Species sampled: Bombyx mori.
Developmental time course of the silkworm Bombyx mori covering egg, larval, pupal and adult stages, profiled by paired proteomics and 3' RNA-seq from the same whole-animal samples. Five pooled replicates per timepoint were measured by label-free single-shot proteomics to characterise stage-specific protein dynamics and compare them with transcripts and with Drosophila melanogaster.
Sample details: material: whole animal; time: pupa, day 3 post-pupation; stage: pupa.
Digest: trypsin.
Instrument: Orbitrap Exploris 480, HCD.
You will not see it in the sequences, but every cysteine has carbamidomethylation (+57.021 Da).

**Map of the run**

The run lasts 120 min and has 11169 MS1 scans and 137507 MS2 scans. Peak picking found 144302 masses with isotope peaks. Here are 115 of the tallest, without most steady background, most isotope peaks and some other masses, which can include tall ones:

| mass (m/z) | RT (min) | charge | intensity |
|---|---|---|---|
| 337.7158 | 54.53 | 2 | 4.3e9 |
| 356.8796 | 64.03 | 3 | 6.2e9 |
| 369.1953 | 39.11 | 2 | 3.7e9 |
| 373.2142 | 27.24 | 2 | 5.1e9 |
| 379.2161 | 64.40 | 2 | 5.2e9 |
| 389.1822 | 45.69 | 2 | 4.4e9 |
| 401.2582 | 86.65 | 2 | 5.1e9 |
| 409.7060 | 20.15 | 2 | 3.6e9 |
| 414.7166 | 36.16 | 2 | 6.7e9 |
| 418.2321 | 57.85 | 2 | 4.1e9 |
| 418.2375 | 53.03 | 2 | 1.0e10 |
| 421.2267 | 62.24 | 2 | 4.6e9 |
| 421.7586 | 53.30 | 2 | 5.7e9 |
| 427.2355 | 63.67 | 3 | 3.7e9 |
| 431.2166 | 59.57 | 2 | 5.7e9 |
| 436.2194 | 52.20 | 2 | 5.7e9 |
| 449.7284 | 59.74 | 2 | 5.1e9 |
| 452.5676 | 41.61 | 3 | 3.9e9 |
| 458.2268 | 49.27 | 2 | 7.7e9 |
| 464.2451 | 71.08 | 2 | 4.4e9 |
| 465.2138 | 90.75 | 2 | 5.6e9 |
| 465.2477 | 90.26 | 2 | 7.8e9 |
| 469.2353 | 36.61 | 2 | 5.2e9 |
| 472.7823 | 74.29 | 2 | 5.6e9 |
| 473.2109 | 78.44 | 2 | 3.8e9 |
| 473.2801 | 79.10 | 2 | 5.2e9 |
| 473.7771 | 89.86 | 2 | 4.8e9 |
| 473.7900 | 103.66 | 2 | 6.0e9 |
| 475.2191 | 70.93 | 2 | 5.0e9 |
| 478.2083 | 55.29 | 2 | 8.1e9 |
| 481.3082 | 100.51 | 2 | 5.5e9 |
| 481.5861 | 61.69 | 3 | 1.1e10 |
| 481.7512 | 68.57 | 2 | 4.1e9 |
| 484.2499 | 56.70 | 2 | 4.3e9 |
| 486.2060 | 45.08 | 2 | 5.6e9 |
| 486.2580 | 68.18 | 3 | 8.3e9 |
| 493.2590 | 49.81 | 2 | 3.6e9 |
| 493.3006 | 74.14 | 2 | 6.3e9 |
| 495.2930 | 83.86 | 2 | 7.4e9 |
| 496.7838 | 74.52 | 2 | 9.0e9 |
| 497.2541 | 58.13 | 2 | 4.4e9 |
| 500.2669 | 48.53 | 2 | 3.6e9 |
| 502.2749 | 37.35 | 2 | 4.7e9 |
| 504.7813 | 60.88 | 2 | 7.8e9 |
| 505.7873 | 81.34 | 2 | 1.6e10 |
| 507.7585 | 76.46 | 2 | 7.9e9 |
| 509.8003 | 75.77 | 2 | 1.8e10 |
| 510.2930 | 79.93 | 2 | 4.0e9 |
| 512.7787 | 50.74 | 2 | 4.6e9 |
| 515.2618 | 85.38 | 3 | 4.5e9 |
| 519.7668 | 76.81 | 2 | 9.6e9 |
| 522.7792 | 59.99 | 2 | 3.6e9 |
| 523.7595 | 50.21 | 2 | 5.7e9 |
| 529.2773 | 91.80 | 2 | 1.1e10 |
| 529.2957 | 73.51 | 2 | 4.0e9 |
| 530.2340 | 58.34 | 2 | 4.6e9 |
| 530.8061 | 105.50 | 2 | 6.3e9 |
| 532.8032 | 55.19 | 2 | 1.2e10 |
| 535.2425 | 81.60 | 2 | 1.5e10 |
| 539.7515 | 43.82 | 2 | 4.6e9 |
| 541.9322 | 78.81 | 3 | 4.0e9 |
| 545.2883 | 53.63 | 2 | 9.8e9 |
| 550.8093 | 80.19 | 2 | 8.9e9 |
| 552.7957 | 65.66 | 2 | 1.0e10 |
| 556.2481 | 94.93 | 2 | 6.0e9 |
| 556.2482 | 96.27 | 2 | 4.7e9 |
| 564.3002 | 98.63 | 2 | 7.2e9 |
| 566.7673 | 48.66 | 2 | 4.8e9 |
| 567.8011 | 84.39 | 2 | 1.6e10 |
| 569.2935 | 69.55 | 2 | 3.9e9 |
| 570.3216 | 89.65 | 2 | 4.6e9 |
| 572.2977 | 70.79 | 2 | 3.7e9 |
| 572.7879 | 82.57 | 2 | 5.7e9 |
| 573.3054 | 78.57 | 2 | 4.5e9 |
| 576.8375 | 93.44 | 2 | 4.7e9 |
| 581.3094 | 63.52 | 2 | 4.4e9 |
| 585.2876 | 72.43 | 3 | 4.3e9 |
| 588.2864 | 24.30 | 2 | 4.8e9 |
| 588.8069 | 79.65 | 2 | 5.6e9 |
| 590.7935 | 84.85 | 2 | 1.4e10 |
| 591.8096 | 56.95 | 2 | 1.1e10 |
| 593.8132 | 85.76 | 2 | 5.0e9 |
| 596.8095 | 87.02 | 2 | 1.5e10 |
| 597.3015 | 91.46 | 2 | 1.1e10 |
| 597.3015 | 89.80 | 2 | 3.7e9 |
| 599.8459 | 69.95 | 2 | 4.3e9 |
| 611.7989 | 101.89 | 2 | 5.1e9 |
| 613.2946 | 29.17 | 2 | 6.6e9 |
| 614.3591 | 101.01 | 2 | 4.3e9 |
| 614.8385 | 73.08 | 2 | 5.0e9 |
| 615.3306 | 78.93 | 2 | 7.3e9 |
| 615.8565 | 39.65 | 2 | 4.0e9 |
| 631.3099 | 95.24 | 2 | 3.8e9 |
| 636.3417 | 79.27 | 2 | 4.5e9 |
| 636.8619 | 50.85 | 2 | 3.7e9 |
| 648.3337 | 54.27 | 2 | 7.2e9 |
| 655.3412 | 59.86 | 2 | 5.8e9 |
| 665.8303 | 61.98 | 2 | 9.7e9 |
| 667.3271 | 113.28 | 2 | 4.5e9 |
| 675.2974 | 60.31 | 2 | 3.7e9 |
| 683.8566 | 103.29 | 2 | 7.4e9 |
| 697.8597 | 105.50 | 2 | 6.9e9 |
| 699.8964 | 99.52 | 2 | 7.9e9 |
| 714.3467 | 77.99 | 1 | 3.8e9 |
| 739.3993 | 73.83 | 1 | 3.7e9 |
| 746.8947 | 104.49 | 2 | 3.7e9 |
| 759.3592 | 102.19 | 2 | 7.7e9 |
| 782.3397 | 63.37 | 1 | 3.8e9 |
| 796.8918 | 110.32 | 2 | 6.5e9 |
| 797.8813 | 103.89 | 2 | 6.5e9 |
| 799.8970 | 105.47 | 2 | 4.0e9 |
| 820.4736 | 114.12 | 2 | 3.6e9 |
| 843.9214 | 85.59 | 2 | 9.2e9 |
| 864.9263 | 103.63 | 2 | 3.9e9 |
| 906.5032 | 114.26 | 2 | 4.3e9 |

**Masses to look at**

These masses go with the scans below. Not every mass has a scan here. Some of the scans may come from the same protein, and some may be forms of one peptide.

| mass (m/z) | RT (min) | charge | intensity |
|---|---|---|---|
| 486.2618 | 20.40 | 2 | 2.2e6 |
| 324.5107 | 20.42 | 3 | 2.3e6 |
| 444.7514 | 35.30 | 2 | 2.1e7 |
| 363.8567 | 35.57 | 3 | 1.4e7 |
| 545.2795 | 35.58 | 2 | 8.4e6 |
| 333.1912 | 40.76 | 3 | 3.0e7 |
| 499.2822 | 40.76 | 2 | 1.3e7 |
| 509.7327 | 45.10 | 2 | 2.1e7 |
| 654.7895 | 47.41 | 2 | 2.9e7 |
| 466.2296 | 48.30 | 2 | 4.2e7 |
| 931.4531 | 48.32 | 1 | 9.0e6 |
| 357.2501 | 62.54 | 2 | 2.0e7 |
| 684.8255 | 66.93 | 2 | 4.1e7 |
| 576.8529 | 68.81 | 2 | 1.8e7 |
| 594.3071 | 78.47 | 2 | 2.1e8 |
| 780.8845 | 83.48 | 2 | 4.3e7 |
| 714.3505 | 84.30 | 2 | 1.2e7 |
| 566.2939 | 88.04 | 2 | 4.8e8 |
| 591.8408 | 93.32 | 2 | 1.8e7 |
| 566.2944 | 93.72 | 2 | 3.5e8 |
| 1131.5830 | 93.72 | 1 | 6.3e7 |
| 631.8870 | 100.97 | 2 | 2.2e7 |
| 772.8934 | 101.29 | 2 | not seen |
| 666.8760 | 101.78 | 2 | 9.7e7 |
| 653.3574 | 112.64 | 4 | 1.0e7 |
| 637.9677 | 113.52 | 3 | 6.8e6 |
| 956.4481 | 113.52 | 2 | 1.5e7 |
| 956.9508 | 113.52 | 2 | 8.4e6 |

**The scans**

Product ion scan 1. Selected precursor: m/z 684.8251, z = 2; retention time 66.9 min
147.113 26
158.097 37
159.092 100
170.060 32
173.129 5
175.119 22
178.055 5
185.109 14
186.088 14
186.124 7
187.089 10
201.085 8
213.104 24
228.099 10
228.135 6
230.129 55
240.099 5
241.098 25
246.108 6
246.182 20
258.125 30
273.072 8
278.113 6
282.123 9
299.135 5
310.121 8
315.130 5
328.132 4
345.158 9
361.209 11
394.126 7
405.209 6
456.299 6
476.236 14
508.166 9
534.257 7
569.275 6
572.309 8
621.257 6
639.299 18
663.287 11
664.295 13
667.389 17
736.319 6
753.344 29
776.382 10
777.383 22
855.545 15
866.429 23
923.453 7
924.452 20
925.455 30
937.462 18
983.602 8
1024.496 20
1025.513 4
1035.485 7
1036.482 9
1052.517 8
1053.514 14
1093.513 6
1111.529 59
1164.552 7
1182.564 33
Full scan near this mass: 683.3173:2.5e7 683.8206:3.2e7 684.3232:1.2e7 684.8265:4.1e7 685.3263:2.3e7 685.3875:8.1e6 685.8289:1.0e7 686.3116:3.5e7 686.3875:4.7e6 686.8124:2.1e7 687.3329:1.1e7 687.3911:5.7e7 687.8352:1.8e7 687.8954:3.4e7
Fragment matches: 147.113 [y1+], 159.092 [immonium W], 228.099 [internal-ASS-H2O], 228.135 [internal-LN], 230.129 [a2+], 246.108 [internal-ASS], 246.182 [y2+], 258.125 [b2+], 278.113 [internal-NY], 345.158 [b3+], 361.209 [y3+], 394.126 [internal-YDD], 476.236 [y4+], 508.166 [internal-NYDD], 639.299 [y5+], 736.319 [y6-NH3+], 753.344 [y6+], 866.429 [y7+], 937.462 [y8+], 1024.496 [y9+], 1093.513 [y10-H2O+], 1111.529 [y10+], 1164.552 [y11-H2O+], 1182.564 [y11+]
Match: WASSALNYDDVK (99%)
From: 1110059p08rik-like protein (732946, Q1HQ07)
Another precursor seems to contribute: GGAEQFLEETER [z=2] - 175.119 [y1+], 186.088 [b3+], 315.130 [b4+], 405.209 [y3+], 776.382 [y6+], 923.453 [y7+]

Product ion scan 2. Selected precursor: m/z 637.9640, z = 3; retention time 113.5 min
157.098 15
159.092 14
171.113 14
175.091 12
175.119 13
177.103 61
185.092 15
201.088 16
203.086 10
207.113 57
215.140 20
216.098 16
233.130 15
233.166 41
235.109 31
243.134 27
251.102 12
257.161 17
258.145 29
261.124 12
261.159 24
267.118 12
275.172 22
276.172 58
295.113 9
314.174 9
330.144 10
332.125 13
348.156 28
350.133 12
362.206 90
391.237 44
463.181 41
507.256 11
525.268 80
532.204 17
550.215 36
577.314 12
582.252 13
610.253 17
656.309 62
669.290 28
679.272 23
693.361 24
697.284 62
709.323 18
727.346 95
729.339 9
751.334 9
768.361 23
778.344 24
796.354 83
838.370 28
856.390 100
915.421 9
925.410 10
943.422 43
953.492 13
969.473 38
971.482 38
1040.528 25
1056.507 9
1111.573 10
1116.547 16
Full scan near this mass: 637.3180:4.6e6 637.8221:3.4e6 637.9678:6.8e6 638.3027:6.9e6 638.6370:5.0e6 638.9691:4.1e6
Fragment matches: 157.098 [a2+], 175.091 [internal-AM-CO], 185.092 [b2+], 201.088 [internal-EA], 203.086 [internal-AM], 215.140 [internal-LE-CO], 216.098 [internal-SQ], 233.130 [internal-PY-CO], 233.166 [internal-FL-CO], 243.134 [internal-LE], 251.102 [internal-YS], 257.161 [y2-H2O+], 258.145 [y2-NH3+], 261.124 [internal-PY], 261.159 [internal-FL], 267.118 [internal-MY-CO], 275.172 [y2+], 295.113 [internal-MY], 314.174 [internal-LEA], 330.144 [b3-H2O+], 332.125 [internal-SDF-H2O], 348.156 [b3+], 350.133 [internal-SDF], 362.206 [y3+], 463.181 [internal-PYSD], 507.256 [y4-H2O+], 525.268 [y4+], 532.204 [b5-H2O+], 550.215 [b5+], 610.253 [internal-PYSDF], 656.309 [y5+], 669.290 [a6+], 679.272 [b6-H2O+], 697.284 [b6+], 709.323 [internal-PYSDFV], 727.346 [y6+], 768.361 [a7+], 778.344 [b7-H2O+], 796.354 [b7+], 856.390 [y7+], 915.421 [a8+], 925.410 [b8-H2O+], 943.422 [b8+], 969.473 [y8+], 1056.507 [b9+], 1116.547 [y9+]
Match: SPYSDFVFLEAMYSQK (99%)
From: NADH dehydrogenase [ubiquinone] 1 alpha subcomplex subunit 10, mitochondrial (101745480, A0A8R2ALS2)

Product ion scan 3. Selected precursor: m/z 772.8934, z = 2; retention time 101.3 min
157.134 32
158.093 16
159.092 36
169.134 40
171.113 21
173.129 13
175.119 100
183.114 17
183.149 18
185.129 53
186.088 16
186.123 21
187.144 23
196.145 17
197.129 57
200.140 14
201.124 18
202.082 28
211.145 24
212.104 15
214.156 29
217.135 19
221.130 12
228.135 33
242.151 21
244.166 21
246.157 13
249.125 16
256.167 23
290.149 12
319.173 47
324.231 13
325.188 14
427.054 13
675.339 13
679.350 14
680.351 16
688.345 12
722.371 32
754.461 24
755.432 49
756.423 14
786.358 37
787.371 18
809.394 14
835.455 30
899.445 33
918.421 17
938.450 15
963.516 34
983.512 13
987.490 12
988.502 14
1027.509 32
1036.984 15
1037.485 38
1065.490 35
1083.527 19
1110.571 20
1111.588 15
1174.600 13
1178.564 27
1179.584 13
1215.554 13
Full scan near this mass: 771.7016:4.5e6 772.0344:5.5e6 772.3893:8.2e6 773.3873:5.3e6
Fragment matches: 157.134 [a2+], 158.093 [y1-NH3+], 175.119 [y1+], 185.129 [b2+], 246.157 [y2+], 256.167 [b3+], 722.371 [y6-CH4SO+], 786.358 [y6+], 835.455 [y7-CH4SO+], 899.445 [y7+], 963.516 [y8-CH4SO+], 1027.509 [y8+]
Match: LAANFQIMM[+15.9949]YVAR as its M+1 isotope (55%); else LAANFQIM[+15.9949]MYVAR as its M+1 isotope (40%)
From: NADH dehydrogenase [ubiquinone] 1 alpha subcomplex subunit 10, mitochondrial (101745480, A0A8R2ALS2)

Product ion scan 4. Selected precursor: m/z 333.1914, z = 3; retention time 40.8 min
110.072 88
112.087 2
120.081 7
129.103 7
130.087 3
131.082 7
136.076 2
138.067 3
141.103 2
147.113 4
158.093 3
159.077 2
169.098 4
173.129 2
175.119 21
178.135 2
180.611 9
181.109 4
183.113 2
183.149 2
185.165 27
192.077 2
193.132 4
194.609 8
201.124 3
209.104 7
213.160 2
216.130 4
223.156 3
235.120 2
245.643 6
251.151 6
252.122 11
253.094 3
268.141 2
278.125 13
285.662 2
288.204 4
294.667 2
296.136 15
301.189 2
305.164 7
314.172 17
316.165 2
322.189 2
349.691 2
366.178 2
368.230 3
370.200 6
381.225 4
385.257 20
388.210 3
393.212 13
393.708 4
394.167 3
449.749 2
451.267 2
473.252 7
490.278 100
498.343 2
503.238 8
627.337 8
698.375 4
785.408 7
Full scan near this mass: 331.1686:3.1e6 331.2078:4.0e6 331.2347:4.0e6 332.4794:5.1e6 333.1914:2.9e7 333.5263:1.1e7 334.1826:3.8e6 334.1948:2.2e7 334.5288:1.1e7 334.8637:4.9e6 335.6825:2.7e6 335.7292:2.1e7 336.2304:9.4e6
Fragment matches: 110.072 [immonium H], 112.087 [immonium R-NH3], 120.081 [immonium F], 131.082 [internal-SA-CO], 141.103 [internal-PA-CO], 158.093 [y1-NH3+], 159.077 [internal-SA], 169.098 [internal-PA], 173.129 [internal-IS-CO], 175.119 [y1+], 181.109 [internal-AH-CO], 183.113 [internal-IS-H2O], 185.165 [a2+], 201.124 [internal-IS], 209.104 [internal-AH], 213.160 [b2+], 235.120 [internal-HP], 245.643 [y4++], 278.125 [internal-SAH-H2O], 296.136 [internal-SAH], 305.164 [y2-NH3+], 314.172 [y5++], 316.165 [internal-PAF], 322.189 [y2+], 349.691 [y6++], 393.212 [y7++], 449.749 [y8++], 473.252 [y4-NH3+], 490.278 [y4+], 627.337 [y5+], 698.375 [y6+], 785.408 [y7+]
Match: VISAHPAFR (99%)
From: NADH dehydrogenase [ubiquinone] 1 alpha subcomplex subunit 10, mitochondrial (101745480, A0A8R2ALS2)

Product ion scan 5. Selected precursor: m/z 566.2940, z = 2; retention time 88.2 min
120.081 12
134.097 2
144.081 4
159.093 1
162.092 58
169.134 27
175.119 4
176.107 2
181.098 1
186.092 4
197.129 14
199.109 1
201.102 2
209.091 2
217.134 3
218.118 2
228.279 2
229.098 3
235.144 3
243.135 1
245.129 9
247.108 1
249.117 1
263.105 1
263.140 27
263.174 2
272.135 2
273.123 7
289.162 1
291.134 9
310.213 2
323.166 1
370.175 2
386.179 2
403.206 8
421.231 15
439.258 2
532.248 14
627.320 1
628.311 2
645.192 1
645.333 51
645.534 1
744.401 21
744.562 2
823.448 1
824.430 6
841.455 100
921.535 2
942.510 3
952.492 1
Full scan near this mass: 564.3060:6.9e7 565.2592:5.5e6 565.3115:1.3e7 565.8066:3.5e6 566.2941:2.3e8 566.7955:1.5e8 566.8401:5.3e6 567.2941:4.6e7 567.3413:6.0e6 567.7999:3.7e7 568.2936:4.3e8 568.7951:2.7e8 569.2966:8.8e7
Fragment matches: 175.119 [y1+], 245.129 [b2+], 272.135 [y3-NH3+], 289.162 [y3+], 323.166 [y6++], 386.179 [y4-NH3+], 403.206 [y4+], 532.248 [y5+], 627.320 [y6-H2O+], 628.311 [y6-NH3+], 645.333 [y6+]
Match: MLELLENGGR (90%)
From: E3 ubiquitin-protein ligase listerin (A0A8R2R0E2)

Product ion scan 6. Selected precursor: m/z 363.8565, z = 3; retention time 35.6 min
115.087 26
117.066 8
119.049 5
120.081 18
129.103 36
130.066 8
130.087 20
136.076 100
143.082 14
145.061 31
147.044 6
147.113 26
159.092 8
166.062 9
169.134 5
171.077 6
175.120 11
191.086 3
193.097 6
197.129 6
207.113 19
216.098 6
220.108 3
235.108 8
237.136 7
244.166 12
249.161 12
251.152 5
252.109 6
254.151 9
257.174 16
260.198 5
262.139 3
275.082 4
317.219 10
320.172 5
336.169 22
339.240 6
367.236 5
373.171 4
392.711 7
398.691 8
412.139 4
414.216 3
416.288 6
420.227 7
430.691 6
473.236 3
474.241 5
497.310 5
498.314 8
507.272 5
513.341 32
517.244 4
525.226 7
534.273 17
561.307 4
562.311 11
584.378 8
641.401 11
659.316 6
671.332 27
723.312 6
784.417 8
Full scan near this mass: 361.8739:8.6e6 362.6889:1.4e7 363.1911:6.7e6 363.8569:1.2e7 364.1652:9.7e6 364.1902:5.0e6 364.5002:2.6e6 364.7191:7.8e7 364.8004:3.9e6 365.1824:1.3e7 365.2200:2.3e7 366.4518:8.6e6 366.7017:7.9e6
Fragment matches: 115.087 [a2+], 129.103 [y1-H2O+], 130.087 [y1-NH3+], 136.076 [immonium Y], 143.082 [b2+], 147.113 [y1+], 260.198 [y2+], 336.169 [y5++], 392.711 [y6++], 412.139 [internal-HNC], 414.216 [internal-YIH], 420.227 [y3+], 474.241 [y7++], 517.244 [y4-NH3+], 525.226 [internal-IHNC], 534.273 [y4+], 671.332 [y5+], 784.417 [y6+]
Match: AAYIHNCLK (99%)
From: 1110059p08rik-like protein (732946, Q1HQ07)
Another precursor seems to contribute: SGAPVGIK [z=2] - 145.061 [b2+], 216.098 [b3+], 317.219 [y3+], 416.288 [y4+], 513.341 [y5+], 584.378 [y6+], 641.401 [y7+]

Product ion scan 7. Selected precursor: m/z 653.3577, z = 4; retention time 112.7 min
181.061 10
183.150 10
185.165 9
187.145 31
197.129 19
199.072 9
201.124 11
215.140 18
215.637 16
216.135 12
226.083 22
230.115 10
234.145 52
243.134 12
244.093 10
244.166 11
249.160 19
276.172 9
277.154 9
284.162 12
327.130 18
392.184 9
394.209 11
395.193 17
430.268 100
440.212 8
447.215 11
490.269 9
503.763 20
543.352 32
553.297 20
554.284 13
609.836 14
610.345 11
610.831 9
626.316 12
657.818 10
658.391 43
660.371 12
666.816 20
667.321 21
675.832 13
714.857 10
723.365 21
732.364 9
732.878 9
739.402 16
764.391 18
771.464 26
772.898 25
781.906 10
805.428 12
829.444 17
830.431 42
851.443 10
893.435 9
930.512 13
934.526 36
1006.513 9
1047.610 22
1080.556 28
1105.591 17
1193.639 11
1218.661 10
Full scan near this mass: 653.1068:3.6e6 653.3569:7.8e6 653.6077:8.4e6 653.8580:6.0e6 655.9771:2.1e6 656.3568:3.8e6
Fragment matches: 187.145 [internal-TI-CO], 197.129 [internal-PV], 215.140 [internal-TI], 215.637 [y4++], 216.135 [y2-H2O+], 226.083 [b2-H2O+], 234.145 [y2+], 243.134 [internal-IE], 244.093 [b2+], 249.160 [internal-IY-CO], 277.154 [internal-IY], 284.162 [internal-PVS], 327.130 [b3-H2O+], 392.184 [internal-YLD], 430.268 [y4+], 440.212 [b4-H2O+], 543.352 [y5+], 667.321 [b11-NH3++], 675.832 [b11++], 723.365 [b12-H2O++], 732.364 [b12++], 771.464 [y7+], 772.898 [b13-H2O++], 781.906 [b13++], 829.444 [b14-H2O++], 934.526 [y8+], 1047.610 [y9+]
Match: ENTIEELMRPHLVIYLDLPVSK as its M+1 isotope (90%)
From: NADH dehydrogenase [ubiquinone] 1 alpha subcomplex subunit 10, mitochondrial (101745480, A0A8R2ALS2)

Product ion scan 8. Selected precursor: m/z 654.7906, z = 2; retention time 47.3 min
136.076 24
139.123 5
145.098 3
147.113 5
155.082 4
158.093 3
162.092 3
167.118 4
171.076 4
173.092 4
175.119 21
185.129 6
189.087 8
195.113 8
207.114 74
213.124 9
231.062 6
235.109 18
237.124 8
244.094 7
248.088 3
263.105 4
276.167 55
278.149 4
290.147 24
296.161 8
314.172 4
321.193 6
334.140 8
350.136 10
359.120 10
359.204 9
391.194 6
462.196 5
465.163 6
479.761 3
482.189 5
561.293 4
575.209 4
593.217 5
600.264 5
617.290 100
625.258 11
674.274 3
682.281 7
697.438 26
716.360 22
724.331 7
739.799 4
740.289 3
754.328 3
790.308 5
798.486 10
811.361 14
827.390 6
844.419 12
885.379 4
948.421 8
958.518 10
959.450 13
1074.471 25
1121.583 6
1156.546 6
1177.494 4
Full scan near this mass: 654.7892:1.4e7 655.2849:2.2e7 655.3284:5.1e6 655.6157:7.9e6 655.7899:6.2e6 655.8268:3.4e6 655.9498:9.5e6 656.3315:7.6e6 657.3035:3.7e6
Fragment matches: 158.093 [y1-NH3+], 175.119 [y1+], 207.114 [a2+], 231.062 [internal-DD], 235.109 [b2+], 244.094 [internal-DQ], 263.105 [internal-FD], 276.167 [y2+], 350.136 [b3+], 359.120 [internal-DDQ], 391.194 [y3+], 465.163 [b4+], 575.209 [b5-H2O+], 593.217 [b5+], 600.264 [y5-NH3+], 617.290 [y5+], 674.274 [b6-H2O+], 716.360 [y6+], 827.390 [y7-NH3+], 844.419 [y7+], 959.450 [y8+], 1074.471 [y9+]
Match: SFDDQVPEDTR (99%)
From: NADH dehydrogenase [ubiquinone] 1 alpha subcomplex subunit 10, mitochondrial (101745480, A0A8R2ALS2)

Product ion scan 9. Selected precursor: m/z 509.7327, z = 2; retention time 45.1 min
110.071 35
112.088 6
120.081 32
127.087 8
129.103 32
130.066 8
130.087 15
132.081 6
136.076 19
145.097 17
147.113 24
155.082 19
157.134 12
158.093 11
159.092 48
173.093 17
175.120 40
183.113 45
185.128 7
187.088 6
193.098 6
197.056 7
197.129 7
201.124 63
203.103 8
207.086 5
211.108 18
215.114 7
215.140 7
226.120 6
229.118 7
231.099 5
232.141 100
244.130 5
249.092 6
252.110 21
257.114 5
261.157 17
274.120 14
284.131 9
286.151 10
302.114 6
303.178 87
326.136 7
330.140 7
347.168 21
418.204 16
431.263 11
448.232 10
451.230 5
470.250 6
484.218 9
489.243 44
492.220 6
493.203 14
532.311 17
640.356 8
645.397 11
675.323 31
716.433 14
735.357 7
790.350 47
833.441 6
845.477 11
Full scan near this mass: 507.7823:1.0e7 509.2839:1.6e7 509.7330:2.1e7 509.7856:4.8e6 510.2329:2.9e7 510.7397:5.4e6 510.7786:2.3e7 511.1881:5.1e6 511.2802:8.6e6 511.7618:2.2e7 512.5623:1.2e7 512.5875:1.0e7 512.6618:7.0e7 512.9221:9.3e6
Fragment matches: 112.088 [immonium R-NH3], 158.093 [y1-NH3+], 159.092 [immonium W], 175.120 [y1+], 201.124 [a2+], 211.108 [b2-H2O+], 229.118 [b2+], 286.151 [y2-NH3+], 303.178 [y2+], 326.136 [b3-H2O+], 418.204 [y3+], 489.243 [y4+], 675.323 [y5+], 790.350 [y6+]
Match: EVDWADQR (99%)
From: NADH dehydrogenase [ubiquinone] 1 alpha subcomplex subunit 10, mitochondrial (101745480, A0A8R2ALS2)

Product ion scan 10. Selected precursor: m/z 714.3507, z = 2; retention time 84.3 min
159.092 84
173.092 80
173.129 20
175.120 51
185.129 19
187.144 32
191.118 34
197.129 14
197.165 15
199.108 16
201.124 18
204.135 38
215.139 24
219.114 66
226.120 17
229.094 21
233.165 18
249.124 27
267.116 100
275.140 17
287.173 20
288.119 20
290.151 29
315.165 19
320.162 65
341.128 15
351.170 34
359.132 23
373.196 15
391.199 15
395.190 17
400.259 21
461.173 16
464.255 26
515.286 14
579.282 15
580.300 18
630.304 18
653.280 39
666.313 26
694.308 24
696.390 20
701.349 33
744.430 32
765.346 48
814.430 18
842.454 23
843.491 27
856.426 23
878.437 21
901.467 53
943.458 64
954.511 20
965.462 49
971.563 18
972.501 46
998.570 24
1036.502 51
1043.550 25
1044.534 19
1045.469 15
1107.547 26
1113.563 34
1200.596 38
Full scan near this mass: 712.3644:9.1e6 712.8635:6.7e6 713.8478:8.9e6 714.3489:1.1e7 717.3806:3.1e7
Fragment matches: 173.092 [b2+], 287.173 [y3-CH4SO+], 290.151 [internal-AFA], 320.162 [b3+], 351.170 [y3+], 391.199 [b4+], 400.259 [y4-CH4SO+], 464.255 [y4+], 515.286 [y5-CH4SO+], 579.282 [y5+], 694.308 [y6+], 701.349 [y7-CH4SO+], 765.346 [y7+], 814.430 [y8-CH4SO+], 878.437 [y8+], 901.467 [y9-CH4SO+], 965.462 [y9+], 972.501 [y10-CH4SO+], 1036.502 [y10+], 1107.547 [y11+]
Match: TAFAASLADDLGM[+15.9949]K as its M+1 isotope (99%)
From: NADH dehydrogenase [ubiquinone] 1 alpha subcomplex subunit 10, mitochondrial (101745480, A0A8R2ALS2)

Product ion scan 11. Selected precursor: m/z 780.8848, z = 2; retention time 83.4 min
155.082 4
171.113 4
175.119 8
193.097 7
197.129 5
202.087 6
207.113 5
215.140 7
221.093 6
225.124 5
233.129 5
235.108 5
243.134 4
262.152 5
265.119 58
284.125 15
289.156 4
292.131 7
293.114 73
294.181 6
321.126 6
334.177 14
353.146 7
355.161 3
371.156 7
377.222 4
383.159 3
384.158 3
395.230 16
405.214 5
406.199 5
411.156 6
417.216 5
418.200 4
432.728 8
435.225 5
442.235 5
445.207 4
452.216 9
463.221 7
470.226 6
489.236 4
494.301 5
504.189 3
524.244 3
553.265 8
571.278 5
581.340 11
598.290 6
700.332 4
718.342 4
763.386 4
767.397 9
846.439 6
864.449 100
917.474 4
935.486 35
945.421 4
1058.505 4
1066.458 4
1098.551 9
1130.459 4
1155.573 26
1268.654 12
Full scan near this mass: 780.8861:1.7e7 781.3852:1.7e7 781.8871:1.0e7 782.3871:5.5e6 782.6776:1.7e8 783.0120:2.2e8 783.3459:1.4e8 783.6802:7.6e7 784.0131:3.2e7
Fragment matches: 155.082 [internal-PG], 171.113 [internal-LG], 193.097 [internal-GY-CO], 207.113 [internal-YA-CO], 215.140 [internal-EL-CO], 221.093 [internal-GY], 225.124 [internal-EL-H2O], 235.108 [internal-YA], 243.134 [internal-EL], 265.119 [a2+], 284.125 [internal-PGE], 292.131 [internal-GYA], 293.114 [b2+], 294.181 [y2+], 334.177 [internal-LGY], 355.161 [internal-APGE], 371.156 [internal-PGES], 377.222 [y3-H2O+], 395.230 [y3+], 405.214 [internal-LGYA], 406.199 [b3+], 432.728 [y8++], 435.225 [a4+], 445.207 [b4-H2O+], 463.221 [b4+], 470.226 [internal-PGESV], 494.301 [y4+], 571.278 [internal-PGESVT], 767.397 [y7+], 846.439 [y8-H2O+], 864.449 [y8+], 917.474 [y9-H2O+], 935.486 [y9+], 1098.551 [y10+], 1155.573 [y11+], 1268.654 [y12+]
Match: YELGYAPGESVTFK (99%)
From: NADH dehydrogenase [ubiquinone] 1 alpha subcomplex subunit 10, mitochondrial (101745480, A0A8R2ALS2)

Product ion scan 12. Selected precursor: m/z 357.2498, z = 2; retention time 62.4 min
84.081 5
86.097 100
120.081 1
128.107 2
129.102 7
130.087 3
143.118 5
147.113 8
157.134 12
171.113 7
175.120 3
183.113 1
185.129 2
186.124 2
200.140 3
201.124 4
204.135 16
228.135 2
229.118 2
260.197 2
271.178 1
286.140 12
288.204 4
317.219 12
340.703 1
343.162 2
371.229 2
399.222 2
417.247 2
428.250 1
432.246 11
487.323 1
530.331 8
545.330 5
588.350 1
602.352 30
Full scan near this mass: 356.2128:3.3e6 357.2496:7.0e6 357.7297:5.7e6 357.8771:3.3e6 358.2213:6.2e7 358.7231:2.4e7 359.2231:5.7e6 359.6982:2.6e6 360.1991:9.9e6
Fragment matches: none
Match: unknown

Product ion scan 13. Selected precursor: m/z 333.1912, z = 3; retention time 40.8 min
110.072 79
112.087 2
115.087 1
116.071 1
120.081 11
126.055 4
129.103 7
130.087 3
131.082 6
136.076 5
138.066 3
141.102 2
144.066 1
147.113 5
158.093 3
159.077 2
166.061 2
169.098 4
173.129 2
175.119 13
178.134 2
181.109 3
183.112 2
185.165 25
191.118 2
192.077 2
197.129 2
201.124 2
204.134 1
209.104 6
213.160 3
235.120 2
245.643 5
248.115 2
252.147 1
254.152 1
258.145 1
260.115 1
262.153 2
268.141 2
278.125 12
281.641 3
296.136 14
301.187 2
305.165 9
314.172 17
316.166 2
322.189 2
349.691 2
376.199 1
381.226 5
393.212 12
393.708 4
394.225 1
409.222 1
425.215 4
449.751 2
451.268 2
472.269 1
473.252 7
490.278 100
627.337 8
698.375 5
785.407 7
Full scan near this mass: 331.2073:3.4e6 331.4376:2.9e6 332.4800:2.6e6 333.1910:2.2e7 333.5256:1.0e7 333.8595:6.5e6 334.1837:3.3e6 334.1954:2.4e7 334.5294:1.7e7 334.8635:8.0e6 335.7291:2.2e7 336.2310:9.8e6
Same precursor as scan 4 and at about the same time. Shared peaks include that scan's y4+, y4++, y5+, y5++, y6+, y6++, y7+ and y8++.
Fragment matches: 110.072 [immonium H], 112.087 [immonium R-NH3], 120.081 [immonium F], 131.082 [internal-SA-CO], 141.102 [internal-PA-CO], 158.093 [y1-NH3+], 159.077 [internal-SA], 169.098 [internal-PA], 173.129 [internal-IS-CO], 175.119 [y1+], 181.109 [internal-AH-CO], 183.112 [internal-IS-H2O], 185.165 [a2+], 201.124 [internal-IS], 209.104 [internal-AH], 213.160 [b2+], 235.120 [internal-HP], 245.643 [y4++], 278.125 [internal-SAH-H2O], 296.136 [internal-SAH], 305.165 [y2-NH3+], 314.172 [y5++], 316.166 [internal-PAF], 322.189 [y2+], 349.691 [y6++], 376.199 [y3-NH3+], 409.222 [internal-ISAH], 449.751 [y8++], 472.269 [y4-H2O+], 473.252 [y4-NH3+], 490.278 [y4+], 627.337 [y5+], 698.375 [y6+], 785.407 [y7+]
Match: VISAHPAFR (99%)
From: NADH dehydrogenase [ubiquinone] 1 alpha subcomplex subunit 10, mitochondrial (101745480, A0A8R2ALS2)

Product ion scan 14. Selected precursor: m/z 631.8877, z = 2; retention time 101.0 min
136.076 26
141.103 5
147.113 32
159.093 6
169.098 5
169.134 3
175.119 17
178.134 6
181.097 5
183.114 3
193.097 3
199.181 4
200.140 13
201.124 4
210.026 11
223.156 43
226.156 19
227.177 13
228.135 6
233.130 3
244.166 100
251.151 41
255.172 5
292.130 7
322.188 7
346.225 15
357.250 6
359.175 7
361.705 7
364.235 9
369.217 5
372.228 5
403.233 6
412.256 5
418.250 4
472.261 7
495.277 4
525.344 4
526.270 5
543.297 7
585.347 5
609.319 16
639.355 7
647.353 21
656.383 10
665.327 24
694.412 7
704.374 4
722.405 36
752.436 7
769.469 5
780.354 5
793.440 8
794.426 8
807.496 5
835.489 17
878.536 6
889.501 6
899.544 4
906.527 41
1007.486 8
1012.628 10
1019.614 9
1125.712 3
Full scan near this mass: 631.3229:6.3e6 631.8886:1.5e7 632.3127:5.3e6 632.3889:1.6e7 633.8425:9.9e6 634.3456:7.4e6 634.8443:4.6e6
Fragment matches: 147.113 [y1+], 199.181 [internal-LL-CO], 200.140 [internal-NL-CO], 223.156 [a2+], 226.156 [y2-H2O+], 227.177 [internal-LL], 228.135 [internal-NL], 244.166 [y2+], 251.151 [b2+], 346.225 [b3-H2O+], 357.250 [y3+], 359.175 [internal-LMN], 361.705 [b6++], 364.235 [b3+], 412.256 [internal-NLLA], 418.250 [b7++], 472.261 [internal-LLMN], 495.277 [b4+], 609.319 [b5+], 694.412 [a6+], 722.405 [b6+], 807.496 [a7+], 835.489 [b7+], 878.536 [a8+], 889.501 [b8-NH3+], 899.544 [y8+], 906.527 [b8+], 1012.628 [y9+], 1019.614 [b9+], 1125.712 [y10+]
Match: HLLMNLLAIPK (99%)
From: NADH dehydrogenase [ubiquinone] 1 alpha subcomplex subunit 10, mitochondrial (101745480, A0A8R2ALS2)

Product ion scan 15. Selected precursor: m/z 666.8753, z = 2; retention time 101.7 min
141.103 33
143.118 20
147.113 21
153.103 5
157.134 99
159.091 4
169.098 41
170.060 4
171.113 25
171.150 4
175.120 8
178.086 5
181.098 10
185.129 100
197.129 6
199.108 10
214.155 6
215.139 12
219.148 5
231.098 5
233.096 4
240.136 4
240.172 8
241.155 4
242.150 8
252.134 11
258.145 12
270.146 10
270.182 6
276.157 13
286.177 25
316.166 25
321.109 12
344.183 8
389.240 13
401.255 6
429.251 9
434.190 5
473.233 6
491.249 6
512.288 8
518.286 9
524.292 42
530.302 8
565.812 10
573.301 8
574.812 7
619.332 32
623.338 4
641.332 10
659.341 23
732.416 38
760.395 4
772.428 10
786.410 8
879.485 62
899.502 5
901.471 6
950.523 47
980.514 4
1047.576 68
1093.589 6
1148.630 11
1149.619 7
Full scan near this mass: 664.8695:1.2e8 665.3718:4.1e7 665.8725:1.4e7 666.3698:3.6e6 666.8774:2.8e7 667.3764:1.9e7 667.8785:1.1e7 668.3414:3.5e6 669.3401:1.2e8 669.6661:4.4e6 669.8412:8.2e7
Fragment matches: 141.103 [internal-PA-CO], 147.113 [y1+], 157.134 [a2+], 169.098 [internal-PA], 171.113 [internal-TP-CO], 181.098 [internal-TP-H2O], 185.129 [b2+], 197.129 [internal-LT-H2O], 199.108 [internal-TP], 215.139 [internal-LT], 231.098 [internal-TE], 252.134 [internal-TPA-H2O], 258.145 [y2-H2O+], 270.146 [internal-TPA], 276.157 [y2+], 286.177 [b3+], 316.166 [internal-PAF], 344.183 [internal-LTE], 389.240 [y3+], 429.251 [internal-PAFL], 491.249 [internal-FLTE], 518.286 [y4+], 524.292 [y9++], 530.302 [internal-PAFLT], 565.812 [y10-H2O++], 574.812 [y10++], 619.332 [y5+], 659.341 [internal-PAFLTE], 732.416 [y6+], 879.485 [y7+], 950.523 [y8+], 1047.576 [y9+], 1148.630 [y10+]
Match: ALTPAFLTEIEK (99%)
From: NADH dehydrogenase [ubiquinone] 1 alpha subcomplex subunit 10, mitochondrial (101745480, A0A8R2ALS2)

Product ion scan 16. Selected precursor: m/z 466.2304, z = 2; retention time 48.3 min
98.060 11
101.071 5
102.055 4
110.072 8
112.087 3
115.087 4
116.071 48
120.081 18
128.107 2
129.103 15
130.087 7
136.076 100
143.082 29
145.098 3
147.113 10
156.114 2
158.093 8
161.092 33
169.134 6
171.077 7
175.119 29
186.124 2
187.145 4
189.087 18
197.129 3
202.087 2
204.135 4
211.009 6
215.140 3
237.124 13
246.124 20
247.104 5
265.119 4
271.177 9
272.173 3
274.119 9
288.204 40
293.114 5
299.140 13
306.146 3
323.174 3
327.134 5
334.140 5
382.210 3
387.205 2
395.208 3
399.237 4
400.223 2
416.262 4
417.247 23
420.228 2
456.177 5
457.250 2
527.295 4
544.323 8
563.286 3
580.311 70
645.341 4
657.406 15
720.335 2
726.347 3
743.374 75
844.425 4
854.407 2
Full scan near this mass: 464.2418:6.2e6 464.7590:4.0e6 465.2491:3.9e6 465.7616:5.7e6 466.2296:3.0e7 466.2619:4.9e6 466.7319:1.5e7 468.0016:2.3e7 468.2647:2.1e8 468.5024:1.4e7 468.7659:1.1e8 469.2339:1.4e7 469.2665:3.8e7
Fragment matches: 102.055 [immonium E], 112.087 [immonium R-NH3], 136.076 [immonium Y], 158.093 [y1-NH3+], 161.092 [a2+], 171.077 [b2-H2O+], 175.119 [y1+], 189.087 [b2+], 237.124 [internal-TY-CO], 265.119 [internal-TY], 271.177 [y2-NH3+], 288.204 [y2+], 293.114 [internal-YE], 299.140 [internal-YY-CO], 327.134 [internal-YY], 334.140 [b3-H2O+], 399.237 [y3-H2O+], 400.223 [y3-NH3+], 417.247 [y3+], 456.177 [internal-YYE], 563.286 [y4-NH3+], 580.311 [y4+], 726.347 [y5-NH3+], 743.374 [y5+], 844.425 [y6+]
Match: STYYELR (99%)
From: NADH dehydrogenase [ubiquinone] 1 alpha subcomplex subunit 10, mitochondrial (101745480, A0A8R2ALS2)

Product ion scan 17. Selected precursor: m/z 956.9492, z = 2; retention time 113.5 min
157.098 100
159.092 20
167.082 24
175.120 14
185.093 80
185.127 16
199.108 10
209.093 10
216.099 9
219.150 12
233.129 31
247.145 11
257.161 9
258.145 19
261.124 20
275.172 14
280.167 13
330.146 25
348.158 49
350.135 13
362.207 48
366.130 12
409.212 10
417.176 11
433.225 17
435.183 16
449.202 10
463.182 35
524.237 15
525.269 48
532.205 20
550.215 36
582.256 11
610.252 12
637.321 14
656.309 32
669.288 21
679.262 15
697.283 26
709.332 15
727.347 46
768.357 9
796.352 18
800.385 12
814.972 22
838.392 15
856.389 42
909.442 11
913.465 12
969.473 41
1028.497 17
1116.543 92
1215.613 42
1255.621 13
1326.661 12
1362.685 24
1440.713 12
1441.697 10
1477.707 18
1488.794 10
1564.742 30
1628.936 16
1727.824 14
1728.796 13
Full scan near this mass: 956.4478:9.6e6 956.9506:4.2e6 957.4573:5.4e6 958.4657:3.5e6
Fragment matches: 157.098 [a2+], 167.082 [b2-H2O+], 185.093 [b2+], 216.099 [internal-SQ], 219.150 [internal-FV-CO], 233.129 [internal-PY-CO], 247.145 [internal-FV], 257.161 [y2-H2O+], 258.145 [y2-NH3+], 261.124 [internal-PY], 275.172 [y2+], 330.146 [b3-H2O+], 348.158 [b3+], 350.135 [internal-SDF], 362.207 [y3+], 366.130 [internal-YSD], 417.176 [b4-H2O+], 449.202 [internal-SDFV], 463.182 [internal-PYSD], 525.269 [y4+], 532.205 [b5-H2O+], 550.215 [b5+], 610.252 [internal-PYSDF], 656.309 [y5+], 669.288 [a6+], 697.283 [b6+], 709.332 [y6-H2O+], 727.347 [y6+], 768.357 [a7+], 796.352 [b7+], 856.389 [y7+], 969.473 [y8+], 1116.543 [y9+], 1215.613 [y10+], 1362.685 [y11+], 1477.707 [y12+], 1564.742 [y13+]
Match: SPYSDFVFLEAMYSQK as its M+1 isotope (99%)
From: NADH dehydrogenase [ubiquinone] 1 alpha subcomplex subunit 10, mitochondrial (101745480, A0A8R2ALS2)

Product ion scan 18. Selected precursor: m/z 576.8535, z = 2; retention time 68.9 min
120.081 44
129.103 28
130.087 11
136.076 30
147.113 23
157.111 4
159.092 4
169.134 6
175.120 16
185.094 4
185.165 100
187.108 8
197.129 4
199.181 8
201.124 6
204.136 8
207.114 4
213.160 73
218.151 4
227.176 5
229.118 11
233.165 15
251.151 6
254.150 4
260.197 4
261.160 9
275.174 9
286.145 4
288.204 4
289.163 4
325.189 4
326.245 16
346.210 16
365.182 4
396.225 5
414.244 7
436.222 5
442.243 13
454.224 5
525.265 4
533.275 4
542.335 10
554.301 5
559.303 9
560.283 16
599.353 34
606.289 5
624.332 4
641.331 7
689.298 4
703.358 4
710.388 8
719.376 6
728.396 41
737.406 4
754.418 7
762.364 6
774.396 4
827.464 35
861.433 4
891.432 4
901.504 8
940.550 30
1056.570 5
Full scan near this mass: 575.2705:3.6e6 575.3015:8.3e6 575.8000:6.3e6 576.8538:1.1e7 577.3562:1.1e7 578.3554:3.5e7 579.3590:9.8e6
Fragment matches: 129.103 [y1-H2O+], 130.087 [y1-NH3+], 147.113 [y1+], 169.134 [internal-PV-CO], 185.165 [a2+], 187.108 [y2-NH3+], 197.129 [internal-PV], 199.181 [internal-II-CO], 201.124 [internal-VE-CO], 204.136 [y2+], 213.160 [b2+], 227.176 [internal-II], 229.118 [internal-VE], 254.150 [internal-GPV], 275.174 [y3+], 325.189 [internal-GPVA], 326.245 [b3+], 346.210 [y4+], 396.225 [internal-PVAAG], 542.335 [y6+], 599.353 [y7+], 710.388 [y8-H2O+], 728.396 [y8+], 827.464 [y9+], 940.550 [y10+]
Match: VIIVEGPVAAGK (99%)
From: NADH dehydrogenase [ubiquinone] 1 alpha subcomplex subunit 10, mitochondrial (101745480, A0A8R2ALS2)

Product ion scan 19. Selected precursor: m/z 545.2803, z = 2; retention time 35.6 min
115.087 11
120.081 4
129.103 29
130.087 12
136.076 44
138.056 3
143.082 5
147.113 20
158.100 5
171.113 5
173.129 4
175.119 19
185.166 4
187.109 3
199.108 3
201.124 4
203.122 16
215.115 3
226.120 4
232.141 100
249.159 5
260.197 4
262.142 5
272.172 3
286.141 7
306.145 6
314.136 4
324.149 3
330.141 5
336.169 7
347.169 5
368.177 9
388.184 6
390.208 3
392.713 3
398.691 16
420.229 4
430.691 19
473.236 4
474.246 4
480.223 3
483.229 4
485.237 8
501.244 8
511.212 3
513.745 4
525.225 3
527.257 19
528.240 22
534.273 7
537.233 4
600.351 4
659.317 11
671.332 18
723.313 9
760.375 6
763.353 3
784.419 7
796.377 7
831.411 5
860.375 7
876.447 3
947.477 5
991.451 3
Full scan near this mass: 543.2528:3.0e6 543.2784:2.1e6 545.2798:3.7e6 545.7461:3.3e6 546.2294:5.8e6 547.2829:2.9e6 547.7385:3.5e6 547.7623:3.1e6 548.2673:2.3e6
Same neutral mass as scan 6, at another charge and at about the same time. The peaks in common include that scan's y2+, y3+, y4+, y5+, y5++, y6+, y6++ and y7++.
Fragment matches: 115.087 [a2+], 129.103 [y1-H2O+], 130.087 [y1-NH3+], 136.076 [immonium Y], 143.082 [b2+], 147.113 [y1+], 260.197 [y2+], 306.145 [b3+], 336.169 [y5++], 392.713 [y6++], 420.229 [y3+], 474.246 [y7++], 501.244 [y8-NH3++], 525.225 [internal-IHNC], 534.273 [y4+], 671.332 [y5+], 784.419 [y6+], 947.477 [y7+]
Match: AAYIHNCLK (99%)
From: 1110059p08rik-like protein (732946, Q1HQ07)
Another precursor seems to contribute: MVHWM[+15.9949]QDK [z=2] - 262.142 [y2+], 368.177 [b3+], 537.233 [y4+], 723.313 [y5+], 860.375 [y6+]

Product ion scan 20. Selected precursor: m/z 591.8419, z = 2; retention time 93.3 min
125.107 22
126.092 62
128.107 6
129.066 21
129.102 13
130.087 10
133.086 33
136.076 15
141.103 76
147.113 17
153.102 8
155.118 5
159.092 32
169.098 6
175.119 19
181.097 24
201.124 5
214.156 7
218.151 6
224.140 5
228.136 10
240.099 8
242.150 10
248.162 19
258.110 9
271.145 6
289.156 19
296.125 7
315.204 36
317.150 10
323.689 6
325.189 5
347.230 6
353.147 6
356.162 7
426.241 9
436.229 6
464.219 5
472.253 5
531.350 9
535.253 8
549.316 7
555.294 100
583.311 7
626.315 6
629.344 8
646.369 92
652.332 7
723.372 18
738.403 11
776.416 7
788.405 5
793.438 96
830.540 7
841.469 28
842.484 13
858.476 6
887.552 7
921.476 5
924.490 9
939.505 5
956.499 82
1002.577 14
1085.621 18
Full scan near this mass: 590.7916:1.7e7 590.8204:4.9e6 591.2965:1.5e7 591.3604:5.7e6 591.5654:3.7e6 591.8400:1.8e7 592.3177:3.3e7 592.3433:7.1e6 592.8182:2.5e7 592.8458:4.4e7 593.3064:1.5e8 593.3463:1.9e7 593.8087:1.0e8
Fragment matches: 159.092 [immonium W], 175.119 [y1+], 214.156 [a2+], 224.140 [b2-H2O+], 242.150 [b2+], 841.469 [y7+]
Match: QLVPAWLQAR as its M+1 isotope (20%); else PATVPQEITVK (15%)
From: E3 ubiquitin-protein ligase listerin (A0A8R2R0E2), if the peptide is right

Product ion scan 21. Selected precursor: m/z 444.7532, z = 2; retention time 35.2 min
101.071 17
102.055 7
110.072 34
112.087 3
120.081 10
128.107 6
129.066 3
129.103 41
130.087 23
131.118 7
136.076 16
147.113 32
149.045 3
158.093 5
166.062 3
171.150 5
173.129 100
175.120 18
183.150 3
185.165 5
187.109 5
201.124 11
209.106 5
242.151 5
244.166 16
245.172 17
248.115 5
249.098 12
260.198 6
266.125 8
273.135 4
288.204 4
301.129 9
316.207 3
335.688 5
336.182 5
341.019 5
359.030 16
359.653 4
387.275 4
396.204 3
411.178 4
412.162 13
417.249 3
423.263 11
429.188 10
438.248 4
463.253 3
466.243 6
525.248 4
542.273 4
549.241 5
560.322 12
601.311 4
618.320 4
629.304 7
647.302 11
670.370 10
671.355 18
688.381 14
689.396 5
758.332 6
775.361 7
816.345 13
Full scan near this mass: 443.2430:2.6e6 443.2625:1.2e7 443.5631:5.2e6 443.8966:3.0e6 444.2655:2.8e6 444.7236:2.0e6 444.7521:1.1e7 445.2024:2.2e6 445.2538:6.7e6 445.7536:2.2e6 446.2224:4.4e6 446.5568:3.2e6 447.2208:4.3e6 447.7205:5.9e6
Fragment matches: 101.071 [immonium Q], 110.072 [immonium H], 129.103 [y1-H2O+], 130.087 [y1-NH3+], 136.076 [immonium Y], 147.113 [y1+], 173.129 [a2+], 201.124 [b2+], 242.151 [internal-IQ], 260.198 [y2+], 266.125 [internal-QH], 273.135 [internal-HY-CO], 301.129 [internal-HY], 336.182 [y5-NH3++], 423.263 [y3+], 429.188 [internal-QHY], 438.248 [a4+], 466.243 [b4+], 542.273 [internal-IQHY], 560.322 [y4+], 601.311 [a5+], 629.304 [b5+], 671.355 [y5-NH3+], 688.381 [y5+]
Match: SIQHYLK (99%)
From: 1110059p08rik-like protein (732946, Q1HQ07)

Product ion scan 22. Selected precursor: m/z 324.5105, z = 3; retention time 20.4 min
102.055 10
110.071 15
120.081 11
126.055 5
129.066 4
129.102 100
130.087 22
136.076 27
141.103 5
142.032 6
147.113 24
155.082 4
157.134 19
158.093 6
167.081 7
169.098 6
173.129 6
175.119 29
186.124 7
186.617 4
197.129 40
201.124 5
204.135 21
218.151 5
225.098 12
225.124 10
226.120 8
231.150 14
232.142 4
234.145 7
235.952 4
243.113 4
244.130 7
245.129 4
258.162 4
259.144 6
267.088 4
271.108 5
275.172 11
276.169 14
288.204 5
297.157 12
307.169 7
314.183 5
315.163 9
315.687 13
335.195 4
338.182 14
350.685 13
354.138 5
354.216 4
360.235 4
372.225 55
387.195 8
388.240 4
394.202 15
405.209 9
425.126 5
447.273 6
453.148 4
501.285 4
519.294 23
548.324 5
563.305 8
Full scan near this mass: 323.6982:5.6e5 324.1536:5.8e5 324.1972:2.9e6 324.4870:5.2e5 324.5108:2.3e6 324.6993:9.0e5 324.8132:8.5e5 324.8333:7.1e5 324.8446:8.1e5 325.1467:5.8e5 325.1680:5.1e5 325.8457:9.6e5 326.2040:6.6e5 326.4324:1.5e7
Fragment matches: 102.055 [immonium E], 110.071 [immonium H], 129.102 [y1-H2O+], 130.087 [y1-NH3+], 147.113 [y1+], 157.134 [a2+], 234.145 [y2+], 335.195 [y3+], 350.685 [y6++], 394.202 [y7++], 563.305 [y5+]
Match: ALSHEVTSK (99%)
From: NADH dehydrogenase [ubiquinone] 1 alpha subcomplex subunit 10, mitochondrial (101745480, A0A8R2ALS2)

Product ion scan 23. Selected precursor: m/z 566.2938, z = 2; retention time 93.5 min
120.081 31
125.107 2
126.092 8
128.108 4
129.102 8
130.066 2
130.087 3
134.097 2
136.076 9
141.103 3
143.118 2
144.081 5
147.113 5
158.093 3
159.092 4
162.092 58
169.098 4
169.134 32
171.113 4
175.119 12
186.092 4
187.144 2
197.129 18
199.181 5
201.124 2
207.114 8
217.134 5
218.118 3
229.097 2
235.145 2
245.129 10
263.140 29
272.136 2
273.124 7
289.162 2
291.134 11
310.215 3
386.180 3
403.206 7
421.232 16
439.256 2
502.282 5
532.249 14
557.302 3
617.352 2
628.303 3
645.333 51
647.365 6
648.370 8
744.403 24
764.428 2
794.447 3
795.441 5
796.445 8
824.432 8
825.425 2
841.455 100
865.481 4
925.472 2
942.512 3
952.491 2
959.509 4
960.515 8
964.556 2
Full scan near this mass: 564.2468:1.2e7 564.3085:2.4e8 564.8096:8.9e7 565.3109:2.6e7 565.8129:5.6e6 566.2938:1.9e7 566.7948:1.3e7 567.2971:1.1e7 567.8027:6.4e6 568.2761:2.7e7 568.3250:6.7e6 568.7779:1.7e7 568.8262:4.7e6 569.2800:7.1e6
Same precursor as scan 5, but 5 min later. Shared peaks include scan 5's b2+, y1+, y3+, y4+, y5+ and y6+.
Fragment matches: 158.093 [y1-NH3+], 175.119 [y1+], 217.134 [a2+], 245.129 [b2+], 272.136 [y3-NH3+], 289.162 [y3+], 386.180 [y4-NH3+], 403.206 [y4+], 532.249 [y5+], 628.303 [y6-NH3+], 645.333 [y6+], 825.425 [b7-H2O+]
Match: MLELLENGGR (90%)
From: E3 ubiquitin-protein ligase listerin (A0A8R2R0E2)

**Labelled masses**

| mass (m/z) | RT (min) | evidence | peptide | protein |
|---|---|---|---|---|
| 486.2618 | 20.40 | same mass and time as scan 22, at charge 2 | ALSHEVTSK | NADH dehydrogenase [ubiquinone] 1 alpha subcomplex subunit 10, mitochondrial (A0A8R2ALS2) |
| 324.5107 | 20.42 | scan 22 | ALSHEVTSK | NADH dehydrogenase [ubiquinone] 1 alpha subcomplex subunit 10, mitochondrial (A0A8R2ALS2) |
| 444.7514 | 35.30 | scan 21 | SIQHYLK | 1110059p08rik-like protein (Q1HQ07) |
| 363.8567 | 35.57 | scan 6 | AAYIHNCLK | 1110059p08rik-like protein (Q1HQ07) |
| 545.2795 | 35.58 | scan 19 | AAYIHNCLK | 1110059p08rik-like protein (Q1HQ07) |
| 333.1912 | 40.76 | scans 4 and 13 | VISAHPAFR | NADH dehydrogenase [ubiquinone] 1 alpha subcomplex subunit 10, mitochondrial (A0A8R2ALS2) |
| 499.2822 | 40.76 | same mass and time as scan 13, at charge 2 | VISAHPAFR | NADH dehydrogenase [ubiquinone] 1 alpha subcomplex subunit 10, mitochondrial (A0A8R2ALS2) |
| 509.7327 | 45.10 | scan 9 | EVDWADQR | NADH dehydrogenase [ubiquinone] 1 alpha subcomplex subunit 10, mitochondrial (A0A8R2ALS2) |
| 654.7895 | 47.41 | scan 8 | SFDDQVPEDTR | NADH dehydrogenase [ubiquinone] 1 alpha subcomplex subunit 10, mitochondrial (A0A8R2ALS2) |
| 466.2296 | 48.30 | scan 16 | STYYELR | NADH dehydrogenase [ubiquinone] 1 alpha subcomplex subunit 10, mitochondrial (A0A8R2ALS2) |
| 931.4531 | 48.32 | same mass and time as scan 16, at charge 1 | STYYELR | NADH dehydrogenase [ubiquinone] 1 alpha subcomplex subunit 10, mitochondrial (A0A8R2ALS2) |
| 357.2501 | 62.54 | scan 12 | no label | - |
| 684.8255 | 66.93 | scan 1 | WASSALNYDDVK | 1110059p08rik-like protein (Q1HQ07) |
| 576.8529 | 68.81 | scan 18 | VIIVEGPVAAGK | NADH dehydrogenase [ubiquinone] 1 alpha subcomplex subunit 10, mitochondrial (A0A8R2ALS2) |
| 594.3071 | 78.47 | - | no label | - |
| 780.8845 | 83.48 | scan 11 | YELGYAPGESVTFK | NADH dehydrogenase [ubiquinone] 1 alpha subcomplex subunit 10, mitochondrial (A0A8R2ALS2) |
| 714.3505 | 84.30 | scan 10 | TAFAASLADDLGM[+15.9949]K as its M+1 isotope | NADH dehydrogenase [ubiquinone] 1 alpha subcomplex subunit 10, mitochondrial (A0A8R2ALS2) |
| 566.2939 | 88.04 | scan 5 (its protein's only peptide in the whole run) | MLELLENGGR | E3 ubiquitin-protein ligase listerin (A0A8R2R0E2) (rests on one peptide) |
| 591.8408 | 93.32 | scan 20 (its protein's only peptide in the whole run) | QLVPAWLQAR as its M+1 isotope (only a guess) | E3 ubiquitin-protein ligase listerin (A0A8R2R0E2), if the peptide is right (rests on one peptide) |
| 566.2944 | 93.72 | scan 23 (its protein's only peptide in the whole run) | MLELLENGGR | E3 ubiquitin-protein ligase listerin (A0A8R2R0E2) (rests on one peptide) |
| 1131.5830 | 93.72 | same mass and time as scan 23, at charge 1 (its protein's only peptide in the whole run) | MLELLENGGR | E3 ubiquitin-protein ligase listerin (A0A8R2R0E2) (rests on one peptide) |
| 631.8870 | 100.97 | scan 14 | HLLMNLLAIPK | NADH dehydrogenase [ubiquinone] 1 alpha subcomplex subunit 10, mitochondrial (A0A8R2ALS2) |
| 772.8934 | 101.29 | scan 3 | LAANFQIMM[+15.9949]YVAR as its M+1 isotope (site uncertain) | NADH dehydrogenase [ubiquinone] 1 alpha subcomplex subunit 10, mitochondrial (A0A8R2ALS2) |
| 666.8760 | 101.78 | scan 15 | ALTPAFLTEIEK | NADH dehydrogenase [ubiquinone] 1 alpha subcomplex subunit 10, mitochondrial (A0A8R2ALS2) |
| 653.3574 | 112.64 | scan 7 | ENTIEELMRPHLVIYLDLPVSK as its M+1 isotope | NADH dehydrogenase [ubiquinone] 1 alpha subcomplex subunit 10, mitochondrial (A0A8R2ALS2) |
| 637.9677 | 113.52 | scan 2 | SPYSDFVFLEAMYSQK | NADH dehydrogenase [ubiquinone] 1 alpha subcomplex subunit 10, mitochondrial (A0A8R2ALS2) |
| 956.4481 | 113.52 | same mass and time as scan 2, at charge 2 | SPYSDFVFLEAMYSQK | NADH dehydrogenase [ubiquinone] 1 alpha subcomplex subunit 10, mitochondrial (A0A8R2ALS2) |
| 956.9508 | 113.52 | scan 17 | SPYSDFVFLEAMYSQK as its M+1 isotope | NADH dehydrogenase [ubiquinone] 1 alpha subcomplex subunit 10, mitochondrial (A0A8R2ALS2) |

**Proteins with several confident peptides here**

- Scans 1, 6, 19 and 21: 3 peptides of 1110059p08rik-like protein (732946, Q1HQ07). These scans cover residues 13-19, 147-155 and 280-291 of its 311 residues.
- Scans 2, 3, 4, 7, 8, 9, 10, 11, 13, 14, 15, 16, 17, 18 and 22: 13 peptides of NADH dehydrogenase [ubiquinone] 1 alpha subcomplex subunit 10, mitochondrial (101745480, A0A8R2ALS2). These scans cover residues 78-103, 124-134, 149-161, 184-199, 207-235, 244-264, 322-329, 337-347 and 366-388 of its 398 residues.